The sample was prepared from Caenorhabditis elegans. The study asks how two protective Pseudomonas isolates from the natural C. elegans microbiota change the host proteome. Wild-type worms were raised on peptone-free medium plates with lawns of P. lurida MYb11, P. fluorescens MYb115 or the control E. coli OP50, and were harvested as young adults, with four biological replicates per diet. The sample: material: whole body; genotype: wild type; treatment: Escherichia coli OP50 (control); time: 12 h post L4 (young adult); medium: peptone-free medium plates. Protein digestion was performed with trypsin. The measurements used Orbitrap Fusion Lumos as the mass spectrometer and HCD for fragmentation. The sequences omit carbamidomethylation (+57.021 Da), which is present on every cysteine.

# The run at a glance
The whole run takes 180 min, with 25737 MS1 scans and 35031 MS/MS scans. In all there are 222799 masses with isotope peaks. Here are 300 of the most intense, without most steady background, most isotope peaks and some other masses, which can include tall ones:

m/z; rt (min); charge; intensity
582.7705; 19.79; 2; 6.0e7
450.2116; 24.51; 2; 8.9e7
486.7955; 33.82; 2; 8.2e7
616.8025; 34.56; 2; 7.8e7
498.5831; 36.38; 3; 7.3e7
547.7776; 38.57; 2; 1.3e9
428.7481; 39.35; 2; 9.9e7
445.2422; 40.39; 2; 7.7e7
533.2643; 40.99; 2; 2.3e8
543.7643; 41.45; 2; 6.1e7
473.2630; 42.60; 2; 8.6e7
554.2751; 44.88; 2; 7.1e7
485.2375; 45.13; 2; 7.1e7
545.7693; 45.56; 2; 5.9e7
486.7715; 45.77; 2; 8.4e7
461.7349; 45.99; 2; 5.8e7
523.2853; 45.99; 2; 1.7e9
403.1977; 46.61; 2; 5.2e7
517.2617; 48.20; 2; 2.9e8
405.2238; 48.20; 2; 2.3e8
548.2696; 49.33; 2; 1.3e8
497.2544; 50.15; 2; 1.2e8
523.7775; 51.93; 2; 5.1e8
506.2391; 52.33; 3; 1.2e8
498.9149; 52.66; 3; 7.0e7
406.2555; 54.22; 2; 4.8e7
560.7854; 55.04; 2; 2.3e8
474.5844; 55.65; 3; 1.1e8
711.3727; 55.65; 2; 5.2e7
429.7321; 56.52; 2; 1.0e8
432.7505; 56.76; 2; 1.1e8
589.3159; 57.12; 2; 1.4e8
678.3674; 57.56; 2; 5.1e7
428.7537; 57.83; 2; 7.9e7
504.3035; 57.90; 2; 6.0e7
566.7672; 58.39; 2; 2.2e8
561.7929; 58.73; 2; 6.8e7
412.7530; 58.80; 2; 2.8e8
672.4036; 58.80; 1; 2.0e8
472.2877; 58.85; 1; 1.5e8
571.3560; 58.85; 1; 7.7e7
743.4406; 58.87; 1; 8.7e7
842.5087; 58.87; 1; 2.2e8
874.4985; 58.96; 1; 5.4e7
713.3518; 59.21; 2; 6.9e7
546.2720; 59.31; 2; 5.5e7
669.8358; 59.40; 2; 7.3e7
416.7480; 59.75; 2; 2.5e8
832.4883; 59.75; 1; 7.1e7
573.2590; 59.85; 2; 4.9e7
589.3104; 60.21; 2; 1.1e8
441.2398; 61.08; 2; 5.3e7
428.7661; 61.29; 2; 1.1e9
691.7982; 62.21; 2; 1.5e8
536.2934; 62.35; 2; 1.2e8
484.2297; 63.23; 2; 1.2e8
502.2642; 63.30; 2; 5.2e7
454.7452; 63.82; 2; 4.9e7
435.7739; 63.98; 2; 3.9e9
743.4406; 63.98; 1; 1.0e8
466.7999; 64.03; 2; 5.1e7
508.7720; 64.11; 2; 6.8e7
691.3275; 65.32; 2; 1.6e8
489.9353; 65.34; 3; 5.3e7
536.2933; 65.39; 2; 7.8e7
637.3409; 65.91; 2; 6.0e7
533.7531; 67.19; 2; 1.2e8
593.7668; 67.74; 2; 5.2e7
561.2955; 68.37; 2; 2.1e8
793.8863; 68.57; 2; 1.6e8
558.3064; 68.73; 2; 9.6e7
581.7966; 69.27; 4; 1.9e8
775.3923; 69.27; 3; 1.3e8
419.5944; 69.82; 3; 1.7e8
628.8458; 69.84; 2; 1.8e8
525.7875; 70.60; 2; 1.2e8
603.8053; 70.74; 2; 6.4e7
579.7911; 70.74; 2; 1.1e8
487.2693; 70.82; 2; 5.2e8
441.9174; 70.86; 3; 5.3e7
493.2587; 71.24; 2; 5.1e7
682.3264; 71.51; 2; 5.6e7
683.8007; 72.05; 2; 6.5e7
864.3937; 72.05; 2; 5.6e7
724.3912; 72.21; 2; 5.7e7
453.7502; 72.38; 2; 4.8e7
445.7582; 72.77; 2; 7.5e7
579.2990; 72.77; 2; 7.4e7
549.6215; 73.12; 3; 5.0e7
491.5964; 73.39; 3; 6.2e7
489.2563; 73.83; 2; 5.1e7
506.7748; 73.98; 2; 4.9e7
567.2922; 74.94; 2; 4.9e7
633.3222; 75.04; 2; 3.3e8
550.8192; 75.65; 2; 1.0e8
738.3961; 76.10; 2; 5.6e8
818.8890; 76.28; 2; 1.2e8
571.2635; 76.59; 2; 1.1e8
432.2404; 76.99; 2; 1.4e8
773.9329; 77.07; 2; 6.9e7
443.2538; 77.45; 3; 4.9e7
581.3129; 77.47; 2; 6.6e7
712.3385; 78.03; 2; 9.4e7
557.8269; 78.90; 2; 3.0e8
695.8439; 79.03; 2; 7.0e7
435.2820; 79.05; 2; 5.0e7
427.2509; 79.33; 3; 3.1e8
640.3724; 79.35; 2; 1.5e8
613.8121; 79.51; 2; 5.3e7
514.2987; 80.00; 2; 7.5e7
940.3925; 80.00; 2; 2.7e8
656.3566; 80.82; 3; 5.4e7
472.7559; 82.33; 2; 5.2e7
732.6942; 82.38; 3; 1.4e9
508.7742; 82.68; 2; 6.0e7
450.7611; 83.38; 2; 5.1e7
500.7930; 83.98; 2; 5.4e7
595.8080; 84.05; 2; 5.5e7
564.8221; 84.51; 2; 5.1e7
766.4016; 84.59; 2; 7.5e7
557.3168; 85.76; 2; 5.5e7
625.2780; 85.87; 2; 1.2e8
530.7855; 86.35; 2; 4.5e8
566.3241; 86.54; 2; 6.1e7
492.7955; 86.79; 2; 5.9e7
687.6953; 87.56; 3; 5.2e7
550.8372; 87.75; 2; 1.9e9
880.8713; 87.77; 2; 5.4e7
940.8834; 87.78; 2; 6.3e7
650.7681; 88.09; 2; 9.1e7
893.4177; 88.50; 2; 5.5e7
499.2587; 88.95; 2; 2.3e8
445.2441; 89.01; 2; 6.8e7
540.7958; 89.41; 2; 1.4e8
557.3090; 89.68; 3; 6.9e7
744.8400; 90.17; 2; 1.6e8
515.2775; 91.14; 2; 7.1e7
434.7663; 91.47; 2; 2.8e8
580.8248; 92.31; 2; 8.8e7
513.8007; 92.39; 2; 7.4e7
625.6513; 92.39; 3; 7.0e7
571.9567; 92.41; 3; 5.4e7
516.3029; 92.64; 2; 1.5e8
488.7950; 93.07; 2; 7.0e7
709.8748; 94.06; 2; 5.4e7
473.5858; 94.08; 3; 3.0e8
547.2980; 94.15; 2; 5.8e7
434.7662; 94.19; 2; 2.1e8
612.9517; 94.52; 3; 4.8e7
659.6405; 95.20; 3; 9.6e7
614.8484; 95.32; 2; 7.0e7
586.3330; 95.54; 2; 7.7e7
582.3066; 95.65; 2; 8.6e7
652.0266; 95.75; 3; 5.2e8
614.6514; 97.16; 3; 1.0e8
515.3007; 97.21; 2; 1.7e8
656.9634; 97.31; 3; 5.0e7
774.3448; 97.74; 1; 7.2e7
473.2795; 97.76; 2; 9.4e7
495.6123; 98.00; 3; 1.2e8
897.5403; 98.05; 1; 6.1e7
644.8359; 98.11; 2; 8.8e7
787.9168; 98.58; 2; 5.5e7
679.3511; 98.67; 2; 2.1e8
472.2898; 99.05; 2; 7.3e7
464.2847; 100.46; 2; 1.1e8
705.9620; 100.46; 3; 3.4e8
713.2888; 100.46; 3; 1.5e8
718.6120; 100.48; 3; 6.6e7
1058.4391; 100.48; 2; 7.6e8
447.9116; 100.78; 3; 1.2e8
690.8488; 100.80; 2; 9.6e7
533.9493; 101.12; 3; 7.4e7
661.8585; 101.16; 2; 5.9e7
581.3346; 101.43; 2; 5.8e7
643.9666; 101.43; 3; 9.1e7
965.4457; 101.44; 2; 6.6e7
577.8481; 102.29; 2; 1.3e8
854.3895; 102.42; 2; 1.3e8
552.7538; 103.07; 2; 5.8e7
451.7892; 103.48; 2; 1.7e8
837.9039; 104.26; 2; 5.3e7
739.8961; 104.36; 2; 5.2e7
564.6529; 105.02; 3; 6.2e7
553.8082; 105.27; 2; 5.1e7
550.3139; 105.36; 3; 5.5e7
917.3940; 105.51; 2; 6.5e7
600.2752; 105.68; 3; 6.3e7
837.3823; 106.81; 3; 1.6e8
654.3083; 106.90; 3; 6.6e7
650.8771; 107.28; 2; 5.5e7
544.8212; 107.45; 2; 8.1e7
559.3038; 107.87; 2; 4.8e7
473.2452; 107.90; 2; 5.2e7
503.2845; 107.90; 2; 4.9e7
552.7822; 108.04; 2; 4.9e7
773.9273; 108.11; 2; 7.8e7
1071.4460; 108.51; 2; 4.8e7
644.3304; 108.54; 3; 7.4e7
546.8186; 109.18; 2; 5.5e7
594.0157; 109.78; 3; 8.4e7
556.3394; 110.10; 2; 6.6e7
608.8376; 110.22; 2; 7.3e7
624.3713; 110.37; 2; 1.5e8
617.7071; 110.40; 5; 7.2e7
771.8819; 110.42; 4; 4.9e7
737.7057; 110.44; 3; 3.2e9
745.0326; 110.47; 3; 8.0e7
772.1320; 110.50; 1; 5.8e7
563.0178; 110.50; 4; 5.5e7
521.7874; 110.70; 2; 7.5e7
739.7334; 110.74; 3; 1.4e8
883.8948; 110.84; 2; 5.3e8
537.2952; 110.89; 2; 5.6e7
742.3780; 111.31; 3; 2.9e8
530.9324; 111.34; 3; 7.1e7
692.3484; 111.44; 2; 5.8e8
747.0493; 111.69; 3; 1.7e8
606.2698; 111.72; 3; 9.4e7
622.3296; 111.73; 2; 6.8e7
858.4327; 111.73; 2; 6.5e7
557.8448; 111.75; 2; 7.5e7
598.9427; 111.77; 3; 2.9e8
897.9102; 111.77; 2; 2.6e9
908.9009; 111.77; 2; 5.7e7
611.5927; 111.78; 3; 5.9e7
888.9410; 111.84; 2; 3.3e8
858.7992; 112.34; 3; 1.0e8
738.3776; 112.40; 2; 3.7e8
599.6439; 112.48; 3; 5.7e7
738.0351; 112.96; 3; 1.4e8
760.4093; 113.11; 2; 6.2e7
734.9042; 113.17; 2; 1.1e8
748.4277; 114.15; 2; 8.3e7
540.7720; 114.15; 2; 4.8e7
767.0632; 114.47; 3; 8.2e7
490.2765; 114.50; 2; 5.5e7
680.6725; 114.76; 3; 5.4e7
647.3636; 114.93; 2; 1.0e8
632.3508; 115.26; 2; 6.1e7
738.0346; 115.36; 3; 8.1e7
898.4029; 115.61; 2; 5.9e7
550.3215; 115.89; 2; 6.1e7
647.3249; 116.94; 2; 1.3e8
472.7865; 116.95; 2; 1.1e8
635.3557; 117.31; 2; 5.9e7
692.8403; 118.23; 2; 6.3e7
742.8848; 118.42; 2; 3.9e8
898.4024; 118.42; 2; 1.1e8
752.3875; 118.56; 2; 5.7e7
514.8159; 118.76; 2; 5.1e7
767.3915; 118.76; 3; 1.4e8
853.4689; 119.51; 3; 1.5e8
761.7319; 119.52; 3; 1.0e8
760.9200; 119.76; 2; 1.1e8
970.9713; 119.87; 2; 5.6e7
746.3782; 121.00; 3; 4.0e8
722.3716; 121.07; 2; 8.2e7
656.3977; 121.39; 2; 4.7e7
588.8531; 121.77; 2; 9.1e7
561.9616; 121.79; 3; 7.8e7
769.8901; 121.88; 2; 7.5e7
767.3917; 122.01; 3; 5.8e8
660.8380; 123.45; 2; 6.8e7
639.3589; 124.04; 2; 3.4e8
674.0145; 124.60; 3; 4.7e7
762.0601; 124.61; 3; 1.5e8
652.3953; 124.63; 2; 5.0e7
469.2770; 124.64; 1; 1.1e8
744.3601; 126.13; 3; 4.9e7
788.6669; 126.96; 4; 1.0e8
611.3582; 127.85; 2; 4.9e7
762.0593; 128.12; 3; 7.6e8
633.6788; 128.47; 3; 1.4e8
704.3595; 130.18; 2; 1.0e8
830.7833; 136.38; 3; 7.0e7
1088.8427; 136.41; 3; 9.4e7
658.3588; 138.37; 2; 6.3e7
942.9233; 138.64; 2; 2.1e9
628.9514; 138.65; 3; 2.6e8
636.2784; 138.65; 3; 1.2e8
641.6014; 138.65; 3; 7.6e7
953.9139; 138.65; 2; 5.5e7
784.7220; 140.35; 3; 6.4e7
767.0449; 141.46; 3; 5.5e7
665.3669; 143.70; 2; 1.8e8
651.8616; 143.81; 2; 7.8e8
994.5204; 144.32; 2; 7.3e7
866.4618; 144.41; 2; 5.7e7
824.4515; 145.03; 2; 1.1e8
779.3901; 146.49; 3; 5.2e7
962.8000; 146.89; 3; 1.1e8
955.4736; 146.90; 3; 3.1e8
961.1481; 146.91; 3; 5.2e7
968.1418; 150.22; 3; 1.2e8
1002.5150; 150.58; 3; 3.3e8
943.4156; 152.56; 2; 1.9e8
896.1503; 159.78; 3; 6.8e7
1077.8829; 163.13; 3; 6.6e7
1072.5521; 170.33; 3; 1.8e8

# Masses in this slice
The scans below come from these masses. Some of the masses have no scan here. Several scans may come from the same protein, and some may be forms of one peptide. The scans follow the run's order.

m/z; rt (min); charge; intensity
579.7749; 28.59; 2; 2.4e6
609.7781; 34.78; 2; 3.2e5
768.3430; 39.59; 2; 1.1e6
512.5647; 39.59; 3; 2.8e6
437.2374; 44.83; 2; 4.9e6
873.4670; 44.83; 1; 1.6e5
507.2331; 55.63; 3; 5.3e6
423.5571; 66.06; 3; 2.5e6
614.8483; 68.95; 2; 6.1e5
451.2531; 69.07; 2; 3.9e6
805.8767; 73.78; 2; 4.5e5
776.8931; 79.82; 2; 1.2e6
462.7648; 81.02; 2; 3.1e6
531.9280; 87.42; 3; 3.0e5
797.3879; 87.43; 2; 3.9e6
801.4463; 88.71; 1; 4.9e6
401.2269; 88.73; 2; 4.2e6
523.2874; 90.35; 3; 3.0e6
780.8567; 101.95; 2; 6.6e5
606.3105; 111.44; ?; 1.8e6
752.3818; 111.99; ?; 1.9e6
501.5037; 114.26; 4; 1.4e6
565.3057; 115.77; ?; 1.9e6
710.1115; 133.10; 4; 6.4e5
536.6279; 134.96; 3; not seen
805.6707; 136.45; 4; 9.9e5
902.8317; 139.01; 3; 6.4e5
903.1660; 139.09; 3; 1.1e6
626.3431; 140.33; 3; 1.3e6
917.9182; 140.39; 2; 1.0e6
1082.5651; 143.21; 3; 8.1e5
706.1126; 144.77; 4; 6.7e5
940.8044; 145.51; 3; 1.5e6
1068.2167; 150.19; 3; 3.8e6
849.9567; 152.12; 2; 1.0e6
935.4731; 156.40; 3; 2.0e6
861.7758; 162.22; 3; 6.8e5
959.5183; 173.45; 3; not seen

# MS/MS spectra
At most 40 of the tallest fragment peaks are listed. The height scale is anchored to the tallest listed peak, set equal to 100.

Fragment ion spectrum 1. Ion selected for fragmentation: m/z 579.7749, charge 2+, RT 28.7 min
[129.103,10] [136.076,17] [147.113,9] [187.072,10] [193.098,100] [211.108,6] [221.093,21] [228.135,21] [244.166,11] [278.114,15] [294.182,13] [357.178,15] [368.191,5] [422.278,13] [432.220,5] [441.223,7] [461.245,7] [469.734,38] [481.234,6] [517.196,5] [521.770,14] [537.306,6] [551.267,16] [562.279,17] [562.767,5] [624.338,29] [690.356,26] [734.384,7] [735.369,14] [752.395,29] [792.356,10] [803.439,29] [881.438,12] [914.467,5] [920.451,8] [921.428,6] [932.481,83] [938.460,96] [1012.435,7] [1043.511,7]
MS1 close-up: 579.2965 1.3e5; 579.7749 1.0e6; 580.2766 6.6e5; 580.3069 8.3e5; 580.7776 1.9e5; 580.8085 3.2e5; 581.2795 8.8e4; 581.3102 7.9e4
Annotated peaks: 147.113 is y1; 294.182 is y2; 422.278 is y3; 537.306 is y4; 624.338 is y5; 752.395 is y6; 881.438 is y7; 441.223 is y7++; 938.460 is y8; 469.734 is y8++; 551.267 is y9++; 221.093 is b2; 278.114 is b3; 1012.435 is b9; 129.103 is y1-H2O; 734.384 is y6-H2O; 735.369 is y6-NH3; 368.191 is y6-NH3++; 432.220 is y7-H2O++; 920.451 is y8-H2O; 921.428 is y8-NH3; 193.098 is a2; 187.072 is GE internal; 136.076 is Y immonium
Top hit: GYGEQSDKFK (confidence 99%)
Likely co-fragmented peptide: VQEIQTQSAR [z=2] - 228.135 is b2; 357.178 is b3; 461.245 is y4; 690.356 is y6; 803.439 is y7; 914.467 is b8; 932.481 is y8

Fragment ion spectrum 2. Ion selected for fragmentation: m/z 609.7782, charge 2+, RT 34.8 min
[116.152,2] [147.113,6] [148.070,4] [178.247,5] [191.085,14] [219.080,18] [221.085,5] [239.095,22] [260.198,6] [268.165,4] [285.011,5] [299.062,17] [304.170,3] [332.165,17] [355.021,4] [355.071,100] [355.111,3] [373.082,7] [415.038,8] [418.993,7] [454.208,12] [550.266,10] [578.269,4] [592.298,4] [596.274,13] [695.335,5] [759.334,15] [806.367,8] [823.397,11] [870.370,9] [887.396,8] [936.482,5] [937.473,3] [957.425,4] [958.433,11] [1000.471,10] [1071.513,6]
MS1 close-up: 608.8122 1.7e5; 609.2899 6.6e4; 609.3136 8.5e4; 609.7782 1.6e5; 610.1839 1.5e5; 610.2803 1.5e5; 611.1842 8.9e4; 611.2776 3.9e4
Annotated peaks: 147.113 is y1; 596.274 is y6; 759.334 is y7; 887.396 is y8; 1000.471 is y9; 1071.513 is y10; 219.080 is b2; 332.165 is b3; 695.335 is y7-CH4SO; 823.397 is y8-CH4SO; 870.370 is y8-NH3; 936.482 is y9-CH4SO; 268.165 is b3-CH4SO; 191.085 is a2; 304.170 is a3
Top hit: M[+15.9949]AIQYGTGSM[+15.9949]K (confidence 99%)

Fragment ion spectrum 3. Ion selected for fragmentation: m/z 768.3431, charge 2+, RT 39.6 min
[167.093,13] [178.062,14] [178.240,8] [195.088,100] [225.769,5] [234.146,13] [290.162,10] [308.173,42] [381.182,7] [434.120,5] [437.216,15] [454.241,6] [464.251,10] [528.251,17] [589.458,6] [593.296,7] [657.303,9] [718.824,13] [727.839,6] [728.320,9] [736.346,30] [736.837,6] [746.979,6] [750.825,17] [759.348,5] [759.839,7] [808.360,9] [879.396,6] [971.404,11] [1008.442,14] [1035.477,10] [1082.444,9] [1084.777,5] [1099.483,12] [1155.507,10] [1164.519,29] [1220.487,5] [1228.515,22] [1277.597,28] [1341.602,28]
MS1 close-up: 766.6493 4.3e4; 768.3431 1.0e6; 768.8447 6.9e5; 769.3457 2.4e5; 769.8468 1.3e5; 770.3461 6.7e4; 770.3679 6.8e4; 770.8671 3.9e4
Annotated peaks: 234.146 is y2; 381.182 is y3; 528.251 is y4; 1099.483 is y9; 1228.515 is y10; 1341.602 is y11; 195.088 is b2; 308.173 is b3; 437.216 is b4; 808.360 is b7; 879.396 is b8; 1008.442 is b9; 1155.507 is b10; 464.251 is y4-CH4SO; 593.296 is y5-CH4SO; 1035.477 is y9-CH4SO; 1082.444 is y9-NH3; 1164.519 is y10-CH4SO; 1277.597 is y11-CH4SO; 290.162 is b3-H2O; 167.093 is a2; 736.346 is prec-CH4SO++; 759.348 is prec-H2O++; 759.839 is prec-NH3++
Top hit: GHLEQNEAEFM[+15.9949]SK (confidence 99%)

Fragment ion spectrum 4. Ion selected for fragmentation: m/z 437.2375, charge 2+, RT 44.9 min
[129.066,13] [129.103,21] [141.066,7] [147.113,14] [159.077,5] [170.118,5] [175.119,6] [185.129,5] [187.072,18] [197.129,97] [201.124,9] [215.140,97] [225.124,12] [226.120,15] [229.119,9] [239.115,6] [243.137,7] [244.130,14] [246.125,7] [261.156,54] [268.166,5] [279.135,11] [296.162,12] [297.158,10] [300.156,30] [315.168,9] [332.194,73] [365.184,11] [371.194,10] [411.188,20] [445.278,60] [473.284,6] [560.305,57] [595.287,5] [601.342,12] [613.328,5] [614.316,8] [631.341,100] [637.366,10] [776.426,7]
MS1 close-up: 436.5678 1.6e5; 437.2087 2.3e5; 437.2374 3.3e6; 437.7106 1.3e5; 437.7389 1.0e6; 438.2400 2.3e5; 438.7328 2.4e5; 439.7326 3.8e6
Annotated peaks: 147.113 is y1; 261.156 is y2; 332.194 is y3; 445.278 is y4; 560.305 is y5; 631.341 is y6; 243.137 is b2; 129.103 is y1-H2O; 244.130 is y2-NH3; 315.168 is y3-NH3; 614.316 is y6-NH3; 225.124 is b2-H2O; 296.162 is b3-H2O; 411.188 is b4-H2O; 215.140 is a2; 159.077 is AD-CO internal; 185.129 is IA internal; 187.072 is AD internal; 201.124 is DI-CO internal; 229.119 is DI internal; 300.156 is IAD internal; 371.194 is ADIA internal
Top hit: EIADIANK (confidence 99%)

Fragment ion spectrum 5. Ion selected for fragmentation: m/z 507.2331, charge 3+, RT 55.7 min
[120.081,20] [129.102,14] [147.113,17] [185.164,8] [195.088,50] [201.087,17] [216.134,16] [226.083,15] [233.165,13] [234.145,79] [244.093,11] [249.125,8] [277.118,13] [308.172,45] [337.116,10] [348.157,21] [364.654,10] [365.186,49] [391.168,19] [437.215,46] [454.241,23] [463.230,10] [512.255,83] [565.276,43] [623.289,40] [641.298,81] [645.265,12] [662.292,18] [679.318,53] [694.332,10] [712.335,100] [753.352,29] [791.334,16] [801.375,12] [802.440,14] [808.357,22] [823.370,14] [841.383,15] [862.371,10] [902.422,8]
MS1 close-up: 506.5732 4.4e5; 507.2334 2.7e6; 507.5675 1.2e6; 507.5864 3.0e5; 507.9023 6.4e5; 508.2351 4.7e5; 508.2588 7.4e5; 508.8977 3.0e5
Relative to scan 3, the neutral mass is about 15.99 Da lighter. Shared peaks include that scan's b2, b3, b4, b7 and y2. Moved by the same mass: scan 3's y3 to 365.186, y4 to 512.255.
Annotated peaks: 147.113 is y1; 234.145 is y2; 365.186 is y3; 512.255 is y4; 641.298 is y5; 712.335 is y6; 841.383 is y7; 195.088 is b2; 308.172 is b3; 437.215 is b4; 565.276 is b5; 679.318 is b6; 808.357 is b7; 129.102 is y1-H2O; 216.134 is y2-H2O; 348.157 is y3-NH3; 623.289 is y5-H2O; 823.370 is y7-H2O; 662.292 is b6-NH3; 791.334 is b7-NH3; 862.371 is b8-NH3; 201.087 is EA internal; 226.083 is NE-H2O internal; 244.093 is NE internal; 249.125 is EF-CO internal; 277.118 is EF internal; 120.081 is F immonium
Top hit: GHLEQNEAEFMSK (confidence 99%)

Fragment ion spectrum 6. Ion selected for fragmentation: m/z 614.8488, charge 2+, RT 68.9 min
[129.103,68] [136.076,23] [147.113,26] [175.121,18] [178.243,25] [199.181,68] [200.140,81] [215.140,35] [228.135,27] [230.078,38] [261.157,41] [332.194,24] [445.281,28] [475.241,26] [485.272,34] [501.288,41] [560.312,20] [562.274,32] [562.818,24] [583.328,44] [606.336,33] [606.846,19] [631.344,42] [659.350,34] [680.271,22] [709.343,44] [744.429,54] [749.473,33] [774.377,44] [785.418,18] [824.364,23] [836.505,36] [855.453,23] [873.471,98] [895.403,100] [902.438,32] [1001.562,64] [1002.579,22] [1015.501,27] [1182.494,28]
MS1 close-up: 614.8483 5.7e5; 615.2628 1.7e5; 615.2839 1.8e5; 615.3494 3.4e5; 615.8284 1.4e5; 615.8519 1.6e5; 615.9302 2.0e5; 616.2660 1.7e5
Relative to scan 4, this peptide measures about 355.22 Da heavier. Shared peaks include scan 4's y1, y2, y3, y4 and y6.
Annotated peaks: 147.113 is y1; 261.157 is y2; 332.194 is y3; 445.281 is y4; 631.344 is y6; 744.429 is y7; 873.471 is y8; 1001.562 is y9; 501.288 is y9++; 228.135 is b2; 485.272 is b4; 129.103 is y1-H2O; 855.453 is y8-H2O; 200.140 is a2; 606.336 is prec-NH3++
Top hit: NLKEIADIANK (confidence 99%)

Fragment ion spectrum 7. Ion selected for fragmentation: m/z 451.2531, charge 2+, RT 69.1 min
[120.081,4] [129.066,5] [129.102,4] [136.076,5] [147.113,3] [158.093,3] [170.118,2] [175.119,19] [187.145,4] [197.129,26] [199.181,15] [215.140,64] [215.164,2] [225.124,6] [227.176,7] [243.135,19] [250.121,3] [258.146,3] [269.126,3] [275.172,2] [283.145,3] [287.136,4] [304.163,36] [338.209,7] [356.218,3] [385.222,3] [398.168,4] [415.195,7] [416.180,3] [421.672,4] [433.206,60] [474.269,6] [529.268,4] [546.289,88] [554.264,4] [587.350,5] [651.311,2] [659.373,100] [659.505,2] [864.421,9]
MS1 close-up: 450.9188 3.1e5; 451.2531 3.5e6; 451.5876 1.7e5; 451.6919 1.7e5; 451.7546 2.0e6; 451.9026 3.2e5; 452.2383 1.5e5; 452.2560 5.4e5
Annotated peaks: 175.119 is y1; 304.163 is y2; 433.206 is y3; 546.289 is y4; 659.373 is y5; 243.135 is b2; 356.218 is b3; 158.093 is y1-NH3; 287.136 is y2-NH3; 415.195 is y3-H2O; 416.180 is y3-NH3; 529.268 is y4-NH3; 225.124 is b2-H2O; 338.209 is b3-H2O; 215.140 is a2; 199.181 is IL-CO internal; 227.176 is IL internal
Top hit: EILLEER (confidence 99%)

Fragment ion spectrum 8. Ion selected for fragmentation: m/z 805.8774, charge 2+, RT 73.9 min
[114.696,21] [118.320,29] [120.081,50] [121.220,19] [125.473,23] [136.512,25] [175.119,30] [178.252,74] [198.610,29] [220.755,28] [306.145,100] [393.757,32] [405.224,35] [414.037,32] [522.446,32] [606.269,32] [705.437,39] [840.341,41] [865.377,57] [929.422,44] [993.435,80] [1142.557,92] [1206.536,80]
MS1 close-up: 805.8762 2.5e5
Annotated peaks: 175.119 is y1; 865.377 is y7; 993.435 is y8; 1206.536 is y10; 306.145 is b3; 120.081 is F immonium
Top hit: TGFVNVQTEN[+0.9840]M[+15.9949]TPR (confidence 80%)

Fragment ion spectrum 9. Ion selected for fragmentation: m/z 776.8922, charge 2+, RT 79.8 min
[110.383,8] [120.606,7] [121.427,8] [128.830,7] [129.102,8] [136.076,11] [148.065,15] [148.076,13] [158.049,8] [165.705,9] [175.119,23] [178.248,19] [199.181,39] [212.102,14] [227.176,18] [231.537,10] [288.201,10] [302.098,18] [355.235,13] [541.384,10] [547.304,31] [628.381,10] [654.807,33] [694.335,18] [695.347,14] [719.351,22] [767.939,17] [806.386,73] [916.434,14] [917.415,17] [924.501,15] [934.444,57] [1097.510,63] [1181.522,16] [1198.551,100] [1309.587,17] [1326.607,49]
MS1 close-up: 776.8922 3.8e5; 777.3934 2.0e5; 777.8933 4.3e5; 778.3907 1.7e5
Annotated peaks: 175.119 is y1; 547.304 is y4; 719.351 is y6; 806.386 is y7; 934.444 is y8; 1097.510 is y9; 1198.551 is y10; 1326.607 is y11; 227.176 is b2; 355.235 is b3; 916.434 is y8-H2O; 917.415 is y8-NH3; 1181.522 is y10-NH3; 1309.587 is y11-NH3; 654.807 is y11-H2O++; 199.181 is a2; 136.076 is Y immonium
Top hit: LIQTYQSGDVICR (confidence 99%)

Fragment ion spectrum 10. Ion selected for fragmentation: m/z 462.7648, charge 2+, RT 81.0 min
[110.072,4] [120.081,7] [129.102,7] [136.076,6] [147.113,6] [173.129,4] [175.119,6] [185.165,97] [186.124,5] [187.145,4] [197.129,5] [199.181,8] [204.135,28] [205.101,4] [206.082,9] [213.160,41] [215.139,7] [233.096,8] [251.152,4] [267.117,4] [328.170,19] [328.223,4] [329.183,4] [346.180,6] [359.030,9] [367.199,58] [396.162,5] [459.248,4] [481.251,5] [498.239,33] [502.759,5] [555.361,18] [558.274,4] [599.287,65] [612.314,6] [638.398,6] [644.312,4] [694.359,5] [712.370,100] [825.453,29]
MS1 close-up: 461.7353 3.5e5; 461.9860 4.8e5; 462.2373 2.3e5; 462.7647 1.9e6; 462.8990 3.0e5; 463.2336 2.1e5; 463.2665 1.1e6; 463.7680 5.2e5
Annotated peaks: 147.113 is y1; 204.135 is y2; 367.199 is y3; 498.239 is y4; 599.287 is y5; 712.370 is y6; 825.453 is y7; 213.160 is b2; 129.102 is y1-H2O; 186.124 is y2-H2O; 694.359 is y6-H2O; 185.165 is a2; 187.145 is IT-CO internal; 197.129 is IT-H2O internal; 205.101 is TM-CO internal; 215.139 is IT internal; 233.096 is TM internal; 328.170 is ITM-H2O internal; 328.223 is LIT internal; 346.180 is ITM internal; 396.162 is TMY internal; 136.076 is Y immonium
Top hit: VLITMYGK (confidence 99%)

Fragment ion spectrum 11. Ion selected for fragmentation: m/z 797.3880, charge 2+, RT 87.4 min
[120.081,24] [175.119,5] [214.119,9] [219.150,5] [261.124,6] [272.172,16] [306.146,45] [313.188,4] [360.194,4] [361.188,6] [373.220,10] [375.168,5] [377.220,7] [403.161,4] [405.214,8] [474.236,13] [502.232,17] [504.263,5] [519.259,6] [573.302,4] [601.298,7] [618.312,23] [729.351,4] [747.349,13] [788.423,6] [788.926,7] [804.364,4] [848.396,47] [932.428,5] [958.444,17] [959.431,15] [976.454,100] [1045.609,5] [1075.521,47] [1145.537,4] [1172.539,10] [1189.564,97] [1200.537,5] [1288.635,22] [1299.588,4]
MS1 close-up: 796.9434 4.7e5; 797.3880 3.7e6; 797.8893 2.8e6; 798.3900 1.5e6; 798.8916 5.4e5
Annotated peaks: 175.119 is y1; 272.172 is y2; 373.220 is y3; 504.263 is y4; 747.349 is y6; 848.396 is y7; 1075.521 is y9; 1189.564 is y10; 1288.635 is y11; 306.146 is b3; 405.214 is b4; 519.259 is b5; 1172.539 is y10-NH3; 502.232 is b5-NH3; 601.298 is b6-NH3; 729.351 is b7-NH3; 377.220 is a4; 214.119 is VN internal; 313.188 is VNV internal; 361.188 is FVN internal; 120.081 is F immonium
Top hit: TGFVNVQTENMTPR (confidence 99%)

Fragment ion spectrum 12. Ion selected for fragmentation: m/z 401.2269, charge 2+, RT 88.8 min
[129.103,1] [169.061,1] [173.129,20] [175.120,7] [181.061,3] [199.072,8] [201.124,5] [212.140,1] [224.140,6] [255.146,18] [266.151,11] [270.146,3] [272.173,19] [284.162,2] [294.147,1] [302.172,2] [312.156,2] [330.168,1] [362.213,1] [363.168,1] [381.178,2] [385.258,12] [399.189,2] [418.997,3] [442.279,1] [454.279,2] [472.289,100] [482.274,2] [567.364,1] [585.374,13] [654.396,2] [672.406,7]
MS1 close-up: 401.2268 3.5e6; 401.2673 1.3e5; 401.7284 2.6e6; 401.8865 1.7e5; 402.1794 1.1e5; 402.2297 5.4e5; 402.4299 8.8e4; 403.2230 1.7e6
Annotated peaks: 175.120 is y1; 272.173 is y2; 385.258 is y3; 472.289 is y4; 585.374 is y5; 672.406 is y6; 330.168 is b3; 255.146 is y2-NH3; 454.279 is y4-H2O; 567.364 is y5-H2O; 654.396 is y6-H2O; 199.072 is b2-H2O; 312.156 is b3-H2O; 399.189 is b4-H2O; 302.172 is a3; 173.129 is SL-CO internal; 201.124 is SL internal
Top hit: [+42.0106]-SSLSIPR (confidence 99%)

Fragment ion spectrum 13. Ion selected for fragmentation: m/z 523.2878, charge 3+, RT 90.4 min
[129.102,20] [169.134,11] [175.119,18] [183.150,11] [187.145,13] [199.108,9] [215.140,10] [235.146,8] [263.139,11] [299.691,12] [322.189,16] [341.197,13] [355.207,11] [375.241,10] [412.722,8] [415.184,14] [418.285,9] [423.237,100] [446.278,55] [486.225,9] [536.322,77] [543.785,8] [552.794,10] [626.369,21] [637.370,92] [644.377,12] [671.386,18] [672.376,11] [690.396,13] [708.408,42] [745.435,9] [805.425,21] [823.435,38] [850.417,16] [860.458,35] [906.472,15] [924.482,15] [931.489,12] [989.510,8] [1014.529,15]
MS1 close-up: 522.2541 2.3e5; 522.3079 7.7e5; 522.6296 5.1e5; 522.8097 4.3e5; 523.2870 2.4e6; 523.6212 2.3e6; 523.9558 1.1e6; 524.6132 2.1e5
Annotated peaks: 175.119 is y1; 322.189 is y2; 423.237 is y3; 536.322 is y4; 637.370 is y5; 708.408 is y6; 823.435 is y7; 924.482 is y8; 375.241 is b3; 446.278 is b4; 644.377 is b6; 745.435 is b7; 860.458 is b8; 931.489 is b9; 690.396 is y6-H2O; 805.425 is y7-H2O; 906.472 is y8-H2O; 552.794 is y10-H2O++; 626.369 is b6-H2O; 1014.529 is b10-H2O; 418.285 is a4; 187.145 is TI-CO internal; 199.108 is PT internal; 215.140 is TI internal; 415.184 is PTTD internal; 486.225 is PTTDA internal
Top hit: KVFAPTTDATITFR (confidence 99%)

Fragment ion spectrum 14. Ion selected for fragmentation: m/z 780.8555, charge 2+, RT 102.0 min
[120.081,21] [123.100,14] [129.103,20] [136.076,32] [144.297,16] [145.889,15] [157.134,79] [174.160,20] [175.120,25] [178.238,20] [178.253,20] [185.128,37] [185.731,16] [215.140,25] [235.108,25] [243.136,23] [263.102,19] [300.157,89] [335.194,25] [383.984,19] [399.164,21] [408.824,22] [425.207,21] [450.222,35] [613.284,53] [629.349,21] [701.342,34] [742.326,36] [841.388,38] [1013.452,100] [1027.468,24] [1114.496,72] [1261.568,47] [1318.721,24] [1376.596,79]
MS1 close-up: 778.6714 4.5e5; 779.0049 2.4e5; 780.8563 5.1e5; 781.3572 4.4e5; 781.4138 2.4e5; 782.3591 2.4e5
Annotated peaks: 335.194 is y3; 450.222 is y4; 613.284 is y5; 742.326 is y6; 841.388 is y7; 1013.452 is y9; 1114.496 is y10; 1261.568 is y11; 1376.596 is y12; 185.128 is b2; 300.157 is b3; 129.103 is y1-H2O; 157.134 is a2; 235.108 is DF-CO internal; 263.102 is DF internal; 120.081 is F immonium; 136.076 is Y immonium
Top hit: AIDFTGDVEYDTSK (confidence 99%)

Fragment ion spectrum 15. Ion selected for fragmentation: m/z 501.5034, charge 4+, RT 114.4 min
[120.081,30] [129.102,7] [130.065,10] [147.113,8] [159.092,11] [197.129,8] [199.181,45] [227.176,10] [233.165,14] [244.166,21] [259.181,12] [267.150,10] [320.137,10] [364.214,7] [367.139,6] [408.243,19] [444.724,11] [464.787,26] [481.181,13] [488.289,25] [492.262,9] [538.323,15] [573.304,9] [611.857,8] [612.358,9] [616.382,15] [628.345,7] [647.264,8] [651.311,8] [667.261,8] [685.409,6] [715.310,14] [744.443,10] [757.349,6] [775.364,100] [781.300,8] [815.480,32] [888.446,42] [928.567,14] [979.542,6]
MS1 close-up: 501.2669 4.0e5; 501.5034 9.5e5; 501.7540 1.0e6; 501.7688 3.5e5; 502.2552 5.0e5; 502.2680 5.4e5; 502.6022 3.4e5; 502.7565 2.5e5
Annotated peaks: 147.113 is y1; 244.166 is y2; 488.289 is y4; 616.382 is y5; 744.443 is y6; 815.480 is y7; 408.243 is y7++; 928.567 is y8; 464.787 is y8++; 538.323 is y9++; 611.857 is y10++; 367.139 is b3; 481.181 is b4; 667.261 is b5; 781.300 is b6; 129.102 is y1-H2O; 364.214 is y6-NH3++; 120.081 is F immonium; 159.092 is W immonium; 612.358 is y10++ iso1
Top hit: DNHNWNFFLAQKPFPK (confidence 99%)

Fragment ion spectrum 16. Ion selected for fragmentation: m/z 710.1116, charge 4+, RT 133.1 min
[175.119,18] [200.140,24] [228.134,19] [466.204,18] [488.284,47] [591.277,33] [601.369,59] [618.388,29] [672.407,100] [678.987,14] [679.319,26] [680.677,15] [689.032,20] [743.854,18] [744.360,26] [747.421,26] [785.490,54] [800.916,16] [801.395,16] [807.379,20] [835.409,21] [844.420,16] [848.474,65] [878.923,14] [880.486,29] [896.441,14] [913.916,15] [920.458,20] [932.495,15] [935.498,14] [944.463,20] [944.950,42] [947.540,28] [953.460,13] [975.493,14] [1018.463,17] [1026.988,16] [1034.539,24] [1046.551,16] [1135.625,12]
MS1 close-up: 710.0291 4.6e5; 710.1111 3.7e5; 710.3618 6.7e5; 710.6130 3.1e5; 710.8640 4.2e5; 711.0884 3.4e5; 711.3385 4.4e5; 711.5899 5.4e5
Annotated peaks: 175.119 is y1; 488.284 is y4; 601.369 is y5; 672.407 is y6; 785.490 is y7; 228.134 is b2; 896.441 is b17++; 953.460 is b18++; 1026.988 is b19++; 800.916 is y15-H2O++; 743.854 is b14-H2O++; 944.463 is b18-H2O++; 944.950 is b18-NH3++; 1018.463 is b19-NH3++; 200.140 is a2; 744.360 is b14-H2O++ iso1
Top hit: QVADEFGVHVHGIDLSSNM[+15.9949]LAIALER (confidence 90%)

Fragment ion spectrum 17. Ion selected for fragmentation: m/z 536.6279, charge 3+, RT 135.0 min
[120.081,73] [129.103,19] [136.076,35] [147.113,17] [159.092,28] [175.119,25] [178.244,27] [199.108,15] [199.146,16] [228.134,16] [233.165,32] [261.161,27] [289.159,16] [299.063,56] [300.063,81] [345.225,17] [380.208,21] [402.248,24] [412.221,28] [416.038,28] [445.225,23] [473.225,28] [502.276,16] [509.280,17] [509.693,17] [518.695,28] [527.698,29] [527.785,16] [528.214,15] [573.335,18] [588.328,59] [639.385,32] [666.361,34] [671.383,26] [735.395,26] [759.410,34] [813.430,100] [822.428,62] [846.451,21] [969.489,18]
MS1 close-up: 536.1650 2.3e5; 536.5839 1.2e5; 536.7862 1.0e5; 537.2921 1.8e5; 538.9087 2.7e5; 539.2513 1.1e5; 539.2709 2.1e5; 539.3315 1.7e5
Annotated peaks: 175.119 is y1; 289.159 is y2; 402.248 is y3; 588.328 is y4; 735.395 is y5; 822.428 is y6; 969.489 is y7; 639.385 is b6; 412.221 is PSNL internal; 120.081 is F immonium; 159.092 is W immonium
Top hit: KVPSNLFSFWLNR (confidence 99%)

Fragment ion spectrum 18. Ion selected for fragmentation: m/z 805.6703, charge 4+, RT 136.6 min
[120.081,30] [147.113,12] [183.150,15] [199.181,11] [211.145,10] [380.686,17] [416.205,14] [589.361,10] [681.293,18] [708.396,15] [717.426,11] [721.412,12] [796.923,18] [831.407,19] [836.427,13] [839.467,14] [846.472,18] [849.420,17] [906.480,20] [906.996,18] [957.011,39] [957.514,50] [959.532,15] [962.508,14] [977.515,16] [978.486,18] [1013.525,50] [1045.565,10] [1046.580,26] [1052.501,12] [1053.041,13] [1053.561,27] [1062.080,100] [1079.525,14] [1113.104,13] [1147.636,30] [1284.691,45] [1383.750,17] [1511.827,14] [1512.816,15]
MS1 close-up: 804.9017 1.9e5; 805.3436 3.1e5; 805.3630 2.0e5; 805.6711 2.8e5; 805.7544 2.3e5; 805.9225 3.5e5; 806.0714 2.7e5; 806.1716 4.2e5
Annotated peaks: 589.361 is y5; 717.426 is y6; 846.472 is y7; 1046.580 is y9; 1147.636 is y10; 1284.691 is y11; 1383.750 is y12; 1511.827 is y13; 906.480 is y16++; 957.011 is y17++; 1062.080 is y19++; 708.396 is y19+++; 849.420 is b8; 1053.561 is y19-NH3++; 831.407 is b8-H2O; 978.486 is b9-H2O; 1079.525 is b10-H2O; 183.150 is PL-CO internal; 211.145 is PL internal; 120.081 is F immonium; 957.514 is y17++ iso1
Top hit: QGQTYVTAFTPLTSNVQVHTSLEQLSTIR (confidence 90%)

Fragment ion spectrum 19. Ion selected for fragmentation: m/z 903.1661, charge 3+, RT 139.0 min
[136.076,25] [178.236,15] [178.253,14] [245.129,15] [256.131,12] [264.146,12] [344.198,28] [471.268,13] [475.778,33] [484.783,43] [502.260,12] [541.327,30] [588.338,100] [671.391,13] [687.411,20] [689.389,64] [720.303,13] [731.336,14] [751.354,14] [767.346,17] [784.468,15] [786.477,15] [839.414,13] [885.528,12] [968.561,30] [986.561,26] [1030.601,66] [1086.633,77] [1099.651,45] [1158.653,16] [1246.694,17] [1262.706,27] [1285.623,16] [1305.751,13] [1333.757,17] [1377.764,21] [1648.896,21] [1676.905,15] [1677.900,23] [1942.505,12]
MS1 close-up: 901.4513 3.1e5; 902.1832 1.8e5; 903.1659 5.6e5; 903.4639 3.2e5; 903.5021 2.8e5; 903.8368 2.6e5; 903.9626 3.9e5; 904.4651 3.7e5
Annotated peaks: 588.338 is y6; 687.411 is y7; 786.477 is y8; 1030.601 is y10; 1158.653 is y12; 471.268 is b5; 671.391 is b7; 784.468 is b8; 885.528 is b9; 986.561 is b10; 1099.651 is b11; 1262.706 is b12; 1333.757 is b13; 1676.905 is b17; 968.561 is b10-H2O; 484.783 is b10-H2O++; 541.327 is b11-H2O++; 1305.751 is a13; 245.129 is PF internal; 256.131 is PSA internal; 344.198 is PFV internal; 136.076 is Y immonium; 1677.900 is b17 iso1
Top hit: RGASVLSITTLYAQSGAPFVVPSAVSK with an M+1 precursor (confidence 99%)

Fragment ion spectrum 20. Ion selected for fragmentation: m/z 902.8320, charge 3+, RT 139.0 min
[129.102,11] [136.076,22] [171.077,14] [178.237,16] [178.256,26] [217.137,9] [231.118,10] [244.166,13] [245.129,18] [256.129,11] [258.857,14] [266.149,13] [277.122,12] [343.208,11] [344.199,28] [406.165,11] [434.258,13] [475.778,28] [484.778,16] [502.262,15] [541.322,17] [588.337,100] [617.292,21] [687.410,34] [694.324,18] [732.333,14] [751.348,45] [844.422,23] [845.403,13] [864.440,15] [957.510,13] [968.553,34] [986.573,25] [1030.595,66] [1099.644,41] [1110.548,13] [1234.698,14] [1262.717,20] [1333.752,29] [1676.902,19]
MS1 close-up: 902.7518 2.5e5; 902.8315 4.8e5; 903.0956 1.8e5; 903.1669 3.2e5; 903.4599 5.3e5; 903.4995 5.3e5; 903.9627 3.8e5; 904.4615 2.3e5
Annotated peaks: 588.337 is y6; 687.410 is y7; 1030.595 is y10; 986.573 is b10; 1099.644 is b11; 1262.717 is b12; 1333.752 is b13; 1676.902 is b17; 129.102 is y1-H2O; 434.258 is b9-H2O++; 968.553 is b10-H2O; 484.778 is b10-H2O++; 541.322 is b11-H2O++; 245.129 is PF internal; 256.129 is PSA internal; 344.199 is PFV internal; 136.076 is Y immonium
Top hit: RGASVLSITTLYAQSGAPFVVPSAVSK (confidence 90%)

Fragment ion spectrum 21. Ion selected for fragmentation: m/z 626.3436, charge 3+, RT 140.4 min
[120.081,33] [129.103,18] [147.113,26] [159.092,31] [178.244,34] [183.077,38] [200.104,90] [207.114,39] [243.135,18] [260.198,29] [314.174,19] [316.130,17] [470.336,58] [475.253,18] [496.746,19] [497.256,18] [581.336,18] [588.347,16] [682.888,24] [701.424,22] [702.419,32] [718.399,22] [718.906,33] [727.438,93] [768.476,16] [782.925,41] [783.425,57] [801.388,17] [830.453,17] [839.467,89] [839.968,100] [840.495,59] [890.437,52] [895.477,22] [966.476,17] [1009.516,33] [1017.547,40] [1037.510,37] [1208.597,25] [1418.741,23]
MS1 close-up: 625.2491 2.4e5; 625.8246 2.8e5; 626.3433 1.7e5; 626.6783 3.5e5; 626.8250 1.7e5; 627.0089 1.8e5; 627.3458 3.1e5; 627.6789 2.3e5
Annotated peaks: no assignments
Top hit: none found

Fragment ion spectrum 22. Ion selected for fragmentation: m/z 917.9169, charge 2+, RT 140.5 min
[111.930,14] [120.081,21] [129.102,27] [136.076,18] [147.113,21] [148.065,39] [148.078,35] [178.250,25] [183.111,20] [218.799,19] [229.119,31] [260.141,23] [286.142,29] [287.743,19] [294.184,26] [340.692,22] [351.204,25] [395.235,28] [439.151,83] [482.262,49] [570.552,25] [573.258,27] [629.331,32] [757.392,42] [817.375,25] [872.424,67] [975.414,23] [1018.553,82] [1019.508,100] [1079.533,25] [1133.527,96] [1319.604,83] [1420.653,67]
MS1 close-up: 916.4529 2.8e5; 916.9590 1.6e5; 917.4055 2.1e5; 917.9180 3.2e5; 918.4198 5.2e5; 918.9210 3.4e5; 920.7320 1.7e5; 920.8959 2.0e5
Annotated peaks: 147.113 is y1; 294.184 is y2; 395.235 is y3; 482.262 is y4; 629.331 is y5; 757.392 is y6; 872.424 is y7; 1133.527 is y9; 1319.604 is y10; 1420.653 is y11; 229.119 is b2; 286.142 is b3; 129.102 is y1-H2O; 120.081 is F immonium
Top hit: LDGETWNFDQFSTFK (confidence 99%)

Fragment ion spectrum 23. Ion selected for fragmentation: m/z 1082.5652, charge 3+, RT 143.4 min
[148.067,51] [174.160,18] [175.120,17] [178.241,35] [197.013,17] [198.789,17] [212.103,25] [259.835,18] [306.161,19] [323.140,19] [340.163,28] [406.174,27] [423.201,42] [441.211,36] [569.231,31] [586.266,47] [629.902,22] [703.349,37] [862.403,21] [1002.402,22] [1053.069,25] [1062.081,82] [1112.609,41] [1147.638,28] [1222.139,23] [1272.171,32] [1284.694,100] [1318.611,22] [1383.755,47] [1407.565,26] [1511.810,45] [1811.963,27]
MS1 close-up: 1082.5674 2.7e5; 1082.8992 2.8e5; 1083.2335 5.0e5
Annotated peaks: 175.120 is y1; 1147.638 is y10; 1284.694 is y11; 1383.755 is y12; 1511.810 is y13; 1811.963 is y16; 1062.081 is y19++; 1112.609 is y20++; 1272.171 is y23++; 212.103 is b2; 340.163 is b3; 441.211 is b4; 703.349 is b6; 1053.069 is y19-H2O++; 323.140 is b3-NH3; 423.201 is b4-H2O; 586.266 is b5-H2O
Top hit: [+26.0157]-QGQTYVTAFTPLTSNVQVHTSLEQLSTIR (confidence 40%)

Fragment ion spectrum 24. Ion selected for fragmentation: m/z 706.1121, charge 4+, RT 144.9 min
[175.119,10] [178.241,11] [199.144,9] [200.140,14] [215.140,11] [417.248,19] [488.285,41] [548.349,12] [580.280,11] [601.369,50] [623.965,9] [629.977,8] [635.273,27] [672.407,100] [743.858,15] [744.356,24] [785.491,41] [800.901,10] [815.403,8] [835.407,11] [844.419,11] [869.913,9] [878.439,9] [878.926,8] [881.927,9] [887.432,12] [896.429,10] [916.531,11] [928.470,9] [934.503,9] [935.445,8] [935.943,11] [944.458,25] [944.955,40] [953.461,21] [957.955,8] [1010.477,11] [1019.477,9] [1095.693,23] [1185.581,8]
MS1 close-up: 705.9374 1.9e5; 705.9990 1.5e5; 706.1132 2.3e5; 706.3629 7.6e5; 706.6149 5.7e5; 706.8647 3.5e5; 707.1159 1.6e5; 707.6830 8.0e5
Against scan 16, this peptide measures about 16.00 Da lighter. Shared peaks include that scan's b18++, y1, y4, y5, y6 and y7.
Annotated peaks: 175.119 is y1; 417.248 is y3; 488.285 is y4; 601.369 is y5; 672.407 is y6; 785.491 is y7; 916.531 is y8; 953.461 is b18++; 743.858 is b14-H2O++; 744.356 is b14-NH3++; 800.901 is b15-NH3++; 887.432 is b17-H2O++; 944.458 is b18-H2O++; 944.955 is b18-NH3++; 1010.477 is b19-NH3++; 200.140 is a2
Top hit: QVADEFGVHVHGIDLSSNMLAIALER (confidence 90%)

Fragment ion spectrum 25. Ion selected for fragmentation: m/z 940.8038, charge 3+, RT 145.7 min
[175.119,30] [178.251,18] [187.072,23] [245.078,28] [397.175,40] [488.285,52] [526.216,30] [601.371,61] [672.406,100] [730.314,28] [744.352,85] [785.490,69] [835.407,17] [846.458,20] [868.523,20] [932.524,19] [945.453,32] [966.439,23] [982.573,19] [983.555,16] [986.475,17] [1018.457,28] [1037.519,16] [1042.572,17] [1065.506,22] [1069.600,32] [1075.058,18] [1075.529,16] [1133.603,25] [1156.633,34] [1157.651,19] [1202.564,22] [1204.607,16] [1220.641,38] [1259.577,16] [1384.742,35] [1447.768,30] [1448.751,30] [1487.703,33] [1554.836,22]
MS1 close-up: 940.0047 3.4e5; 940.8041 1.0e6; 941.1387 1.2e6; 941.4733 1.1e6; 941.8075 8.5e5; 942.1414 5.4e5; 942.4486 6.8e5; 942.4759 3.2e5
Compared with scan 16, the neutral mass is about 17.03 Da lighter. The peaks in common include that scan's y1, y4, y5, y6 and y7. Shifted by that mass, divided by the ion's charge: scan 16's b19++ to 1018.457.
Annotated peaks: 175.119 is y1; 488.285 is y4; 601.371 is y5; 672.406 is y6; 785.490 is y7; 932.524 is y8; 1133.603 is y10; 1220.641 is y11; 1448.751 is y13; 397.175 is b4; 526.216 is b5; 730.314 is b7; 966.439 is b9; 1065.506 is b10; 1202.564 is b11; 1259.577 is b12; 1487.703 is b14; 744.352 is b14++; 1018.457 is b19++; 868.523 is y8-CH4SO; 982.573 is y9-CH4SO; 1069.600 is y10-CH4SO; 1156.633 is y11-CH4SO; 1384.742 is y13-CH4SO; 835.407 is b16-H2O++; 187.072 is AD internal; 245.078 is DE internal
Top hit: [-17.0265]-QVADEFGVHVHGIDLSSNM[+15.9949]LAIALER (confidence 99%)

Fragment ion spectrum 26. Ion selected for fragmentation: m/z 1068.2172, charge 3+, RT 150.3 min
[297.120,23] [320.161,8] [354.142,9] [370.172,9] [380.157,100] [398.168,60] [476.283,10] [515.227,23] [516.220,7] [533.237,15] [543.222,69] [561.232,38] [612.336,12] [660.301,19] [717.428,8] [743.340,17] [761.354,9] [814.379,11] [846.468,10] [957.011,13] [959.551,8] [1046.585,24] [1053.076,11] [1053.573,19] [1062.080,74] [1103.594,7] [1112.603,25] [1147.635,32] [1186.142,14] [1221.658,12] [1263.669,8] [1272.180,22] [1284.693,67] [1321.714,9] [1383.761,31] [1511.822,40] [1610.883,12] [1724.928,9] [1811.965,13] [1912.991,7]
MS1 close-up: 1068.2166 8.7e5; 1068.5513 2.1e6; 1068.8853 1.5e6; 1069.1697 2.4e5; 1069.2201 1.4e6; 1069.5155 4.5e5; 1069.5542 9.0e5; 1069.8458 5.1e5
Relative to scan 18, the neutral mass is about 17.02 Da lighter. Shared peaks include that scan's y7, y9, y10, y11, y12, y13, y17++ and y19++.
Annotated peaks: 476.283 is y4; 717.428 is y6; 846.468 is y7; 959.551 is y8; 1046.585 is y9; 1147.635 is y10; 1284.693 is y11; 1383.761 is y12; 1511.822 is y13; 1610.883 is y14; 1724.928 is y15; 1811.965 is y16; 957.011 is y17++; 1062.080 is y19++; 1112.603 is y20++; 1186.142 is y21++; 1221.658 is y22++; 1272.180 is y23++; 1321.714 is y24++; 297.120 is b3; 398.168 is b4; 561.232 is b5; 660.301 is b6; 761.354 is b7; 1053.076 is y19-H2O++; 1053.573 is y19-NH3++; 1103.594 is y20-H2O++; 1263.669 is y23-NH3++; 380.157 is b4-H2O; 543.222 is b5-H2O; 743.340 is b7-H2O; 814.379 is b8-H2O; 370.172 is a4; 533.237 is a5; 320.161 is TAF internal; 612.336 is PLTSNV internal
Top hit: [-17.0265]-QGQTYVTAFTPLTSNVQVHTSLEQLSTIR (confidence 99%)

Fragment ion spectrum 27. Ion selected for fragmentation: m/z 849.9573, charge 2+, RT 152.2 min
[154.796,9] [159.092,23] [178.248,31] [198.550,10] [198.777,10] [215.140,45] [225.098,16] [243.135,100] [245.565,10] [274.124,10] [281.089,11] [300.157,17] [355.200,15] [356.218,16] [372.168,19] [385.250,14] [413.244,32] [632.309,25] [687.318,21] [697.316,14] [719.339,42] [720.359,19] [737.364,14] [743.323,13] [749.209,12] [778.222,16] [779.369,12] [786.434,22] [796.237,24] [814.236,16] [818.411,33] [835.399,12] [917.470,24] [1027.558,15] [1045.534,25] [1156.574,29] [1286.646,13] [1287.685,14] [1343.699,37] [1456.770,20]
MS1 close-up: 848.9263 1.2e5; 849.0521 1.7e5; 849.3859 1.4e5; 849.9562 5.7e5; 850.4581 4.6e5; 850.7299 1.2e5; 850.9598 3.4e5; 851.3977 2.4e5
Annotated peaks: 632.309 is y5; 719.339 is y6; 818.411 is y7; 917.470 is y8; 1045.534 is y9; 1343.699 is y12; 1456.770 is y13; 243.135 is b2; 356.218 is b3; 413.244 is b4; 1156.574 is y10-NH3; 215.140 is a2; 225.098 is SH internal; 300.157 is ELG internal; 372.168 is SHF internal
Top hit: IELGLQQVVSHFSEL (confidence 99%)

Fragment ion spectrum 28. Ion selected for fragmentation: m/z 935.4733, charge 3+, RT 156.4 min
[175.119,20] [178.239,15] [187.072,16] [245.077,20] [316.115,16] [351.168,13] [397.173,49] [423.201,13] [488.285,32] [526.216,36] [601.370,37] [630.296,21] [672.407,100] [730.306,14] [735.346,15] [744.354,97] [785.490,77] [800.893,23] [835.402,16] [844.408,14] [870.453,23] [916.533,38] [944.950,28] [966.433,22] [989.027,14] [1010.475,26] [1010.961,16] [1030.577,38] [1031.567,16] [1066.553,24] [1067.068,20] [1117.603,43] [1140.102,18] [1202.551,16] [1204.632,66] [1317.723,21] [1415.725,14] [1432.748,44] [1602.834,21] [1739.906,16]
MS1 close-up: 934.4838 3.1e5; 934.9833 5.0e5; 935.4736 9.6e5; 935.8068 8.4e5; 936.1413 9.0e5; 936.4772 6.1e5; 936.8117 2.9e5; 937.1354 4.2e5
Relative to scan 25, this peptide measures about 15.99 Da lighter. Recurring here: scan 25's b9, b11, b14++, y1, y4, y5, y6 and y7. Moved by the same mass, divided by the ion's charge: scan 25's b19++ to 1010.475, y8 to 916.533, y10 to 1117.603, y11 to 1204.632, y13 to 1432.748.
Annotated peaks: 175.119 is y1; 488.285 is y4; 601.370 is y5; 672.407 is y6; 785.490 is y7; 916.533 is y8; 1030.577 is y9; 1117.603 is y10; 1204.632 is y11; 1317.723 is y12; 1432.748 is y13; 1602.834 is y15; 1739.906 is y16; 870.453 is y16++; 1066.553 is y20++; 1140.102 is y21++; 397.173 is b4; 526.216 is b5; 730.306 is b7; 966.433 is b9; 1202.551 is b11; 630.296 is b12++; 744.354 is b14++; 800.893 is b15++; 844.408 is b16++; 944.950 is b18++; 1010.475 is b19++; 1415.725 is y13-NH3; 735.346 is b14-H2O++; 835.402 is b16-H2O++; 187.072 is AD internal; 245.077 is DE internal; 316.115 is ADE internal; 423.201 is HGID internal
Top hit: [-17.0265]-QVADEFGVHVHGIDLSSNMLAIALER (confidence 99%)

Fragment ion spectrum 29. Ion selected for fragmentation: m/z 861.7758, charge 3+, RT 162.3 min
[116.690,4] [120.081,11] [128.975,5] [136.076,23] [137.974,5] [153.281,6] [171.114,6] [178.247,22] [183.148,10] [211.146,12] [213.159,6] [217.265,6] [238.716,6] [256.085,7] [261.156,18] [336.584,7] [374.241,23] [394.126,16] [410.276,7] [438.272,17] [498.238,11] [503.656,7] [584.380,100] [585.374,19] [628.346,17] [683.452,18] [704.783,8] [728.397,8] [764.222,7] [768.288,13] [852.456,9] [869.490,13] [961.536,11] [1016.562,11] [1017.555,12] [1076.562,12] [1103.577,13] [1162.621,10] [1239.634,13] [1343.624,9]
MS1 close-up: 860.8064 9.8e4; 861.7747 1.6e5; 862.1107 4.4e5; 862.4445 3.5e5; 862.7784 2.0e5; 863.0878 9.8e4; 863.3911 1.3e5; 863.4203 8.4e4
Annotated peaks: 261.156 is y2; 374.241 is y3; 584.380 is y5; 683.452 is y6; 961.536 is y8; 1076.562 is y9; 1239.634 is y10; 171.114 is b2; 438.272 is b5; 869.490 is b9; 1016.562 is b10; 852.456 is b9-NH3; 410.276 is a5; 183.148 is PI-CO internal; 211.146 is PI internal; 394.126 is YDD internal; 628.346 is PVFGNL internal; 120.081 is F immonium; 136.076 is Y immonium
Top hit: LGAPVFGNLFQAEYDDYVPILNK (confidence 99%)

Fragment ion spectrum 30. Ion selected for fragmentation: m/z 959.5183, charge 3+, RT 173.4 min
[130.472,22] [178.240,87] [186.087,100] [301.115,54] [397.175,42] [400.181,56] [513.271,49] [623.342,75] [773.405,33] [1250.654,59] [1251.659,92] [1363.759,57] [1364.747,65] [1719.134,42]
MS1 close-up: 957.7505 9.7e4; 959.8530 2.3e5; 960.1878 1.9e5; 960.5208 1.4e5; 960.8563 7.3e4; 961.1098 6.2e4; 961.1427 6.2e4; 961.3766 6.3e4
Annotated peaks: 623.342 is y5; 1250.654 is y11; 1363.759 is y12; 186.087 is b2; 301.115 is b3; 400.181 is b4; 513.271 is b5; 773.405 is b7
Top hit: NADVLIFNNALSQIITNADLLTDFLK (confidence 90%)

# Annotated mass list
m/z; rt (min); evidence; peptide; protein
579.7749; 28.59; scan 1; GYGEQSDKFK; pmt-2
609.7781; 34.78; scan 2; M[+15.9949]AIQYGTGSM[+15.9949]K; asp-4
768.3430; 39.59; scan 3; GHLEQNEAEFM[+15.9949]SK; pmt-2
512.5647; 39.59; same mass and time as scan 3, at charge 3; GHLEQNEAEFM[+15.9949]SK; pmt-2
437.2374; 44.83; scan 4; EIADIANK; pmt-2
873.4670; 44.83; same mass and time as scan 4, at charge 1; EIADIANK; pmt-2
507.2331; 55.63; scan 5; GHLEQNEAEFMSK; pmt-2
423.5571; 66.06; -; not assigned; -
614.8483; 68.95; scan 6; NLKEIADIANK; pmt-2
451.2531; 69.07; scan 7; EILLEER; pmt-2
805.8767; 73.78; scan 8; TGFVNVQTEN[+0.9840]M[+15.9949]TPR (uncertain); pmt-2, if the peptide is right
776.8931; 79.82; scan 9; LIQTYQSGDVICR; lbp-7
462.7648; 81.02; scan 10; VLITMYGK; pmt-2
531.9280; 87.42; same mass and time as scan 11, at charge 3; TGFVNVQTENMTPR; pmt-2
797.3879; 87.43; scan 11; TGFVNVQTENMTPR; pmt-2
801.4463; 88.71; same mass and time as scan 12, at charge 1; [+42.0106]-SSLSIPR; pmt-2
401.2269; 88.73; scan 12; [+42.0106]-SSLSIPR; pmt-2
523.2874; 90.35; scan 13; KVFAPTTDATITFR; pmt-2
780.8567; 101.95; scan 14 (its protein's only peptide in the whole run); AIDFTGDVEYDTSK; ger-1 (rests on one peptide)
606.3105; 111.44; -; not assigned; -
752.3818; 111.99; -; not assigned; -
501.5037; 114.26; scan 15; DNHNWNFFLAQKPFPK; pmt-2
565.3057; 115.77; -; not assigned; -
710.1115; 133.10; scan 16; QVADEFGVHVHGIDLSSNM[+15.9949]LAIALER; pmt-2
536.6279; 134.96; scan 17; KVPSNLFSFWLNR; asp-4
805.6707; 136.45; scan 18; QGQTYVTAFTPLTSNVQVHTSLEQLSTIR; pmt-2
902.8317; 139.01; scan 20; RGASVLSITTLYAQSGAPFVVPSAVSK; decr-1.1
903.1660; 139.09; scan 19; RGASVLSITTLYAQSGAPFVVPSAVSK with an M+1 precursor; decr-1.1
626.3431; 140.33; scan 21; not assigned; -
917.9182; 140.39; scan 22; LDGETWNFDQFSTFK; lbp-7
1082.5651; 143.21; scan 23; [+26.0157]-QGQTYVTAFTPLTSNVQVHTSLEQLSTIR (only a guess); pmt-2, if the peptide is right
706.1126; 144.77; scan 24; QVADEFGVHVHGIDLSSNMLAIALER; pmt-2
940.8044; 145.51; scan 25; [-17.0265]-QVADEFGVHVHGIDLSSNM[+15.9949]LAIALER; pmt-2
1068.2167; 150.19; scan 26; [-17.0265]-QGQTYVTAFTPLTSNVQVHTSLEQLSTIR; pmt-2
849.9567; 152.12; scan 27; IELGLQQVVSHFSEL; acs-1
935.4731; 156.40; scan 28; [-17.0265]-QVADEFGVHVHGIDLSSNMLAIALER; pmt-2
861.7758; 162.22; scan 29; LGAPVFGNLFQAEYDDYVPILNK; F40A3.3
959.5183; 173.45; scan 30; NADVLIFNNALSQIITNADLLTDFLK; pmt-2

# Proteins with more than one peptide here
- Scans 1, 3, 4, 5, 6, 7, 10, 11, 12, 13, 15, 16, 18, 24, 25, 26, 28 and 30: 13 peptides of Phosphoethanolamine N-methyltransferase 2 (pmt-2, Q22993). These scans cover residues 2-8, 35-89, 166-179, 241-266, 324-341, 353-377, 380-399 and 422-437 of its 437 residues. Scans 8 and 23 may belong here too.
- Scans 2 and 17: 2 peptides of Aspartic protease 4 (asp-4, Q21966). These scans cover residues 153-163 and 227-239 of its 444 residues.
- Scans 9 and 22: 2 peptides of Fatty acid-binding protein homolog 7 (lbp-7, O02323). These scans cover residues 47-61 and 119-131 of its 137 residues.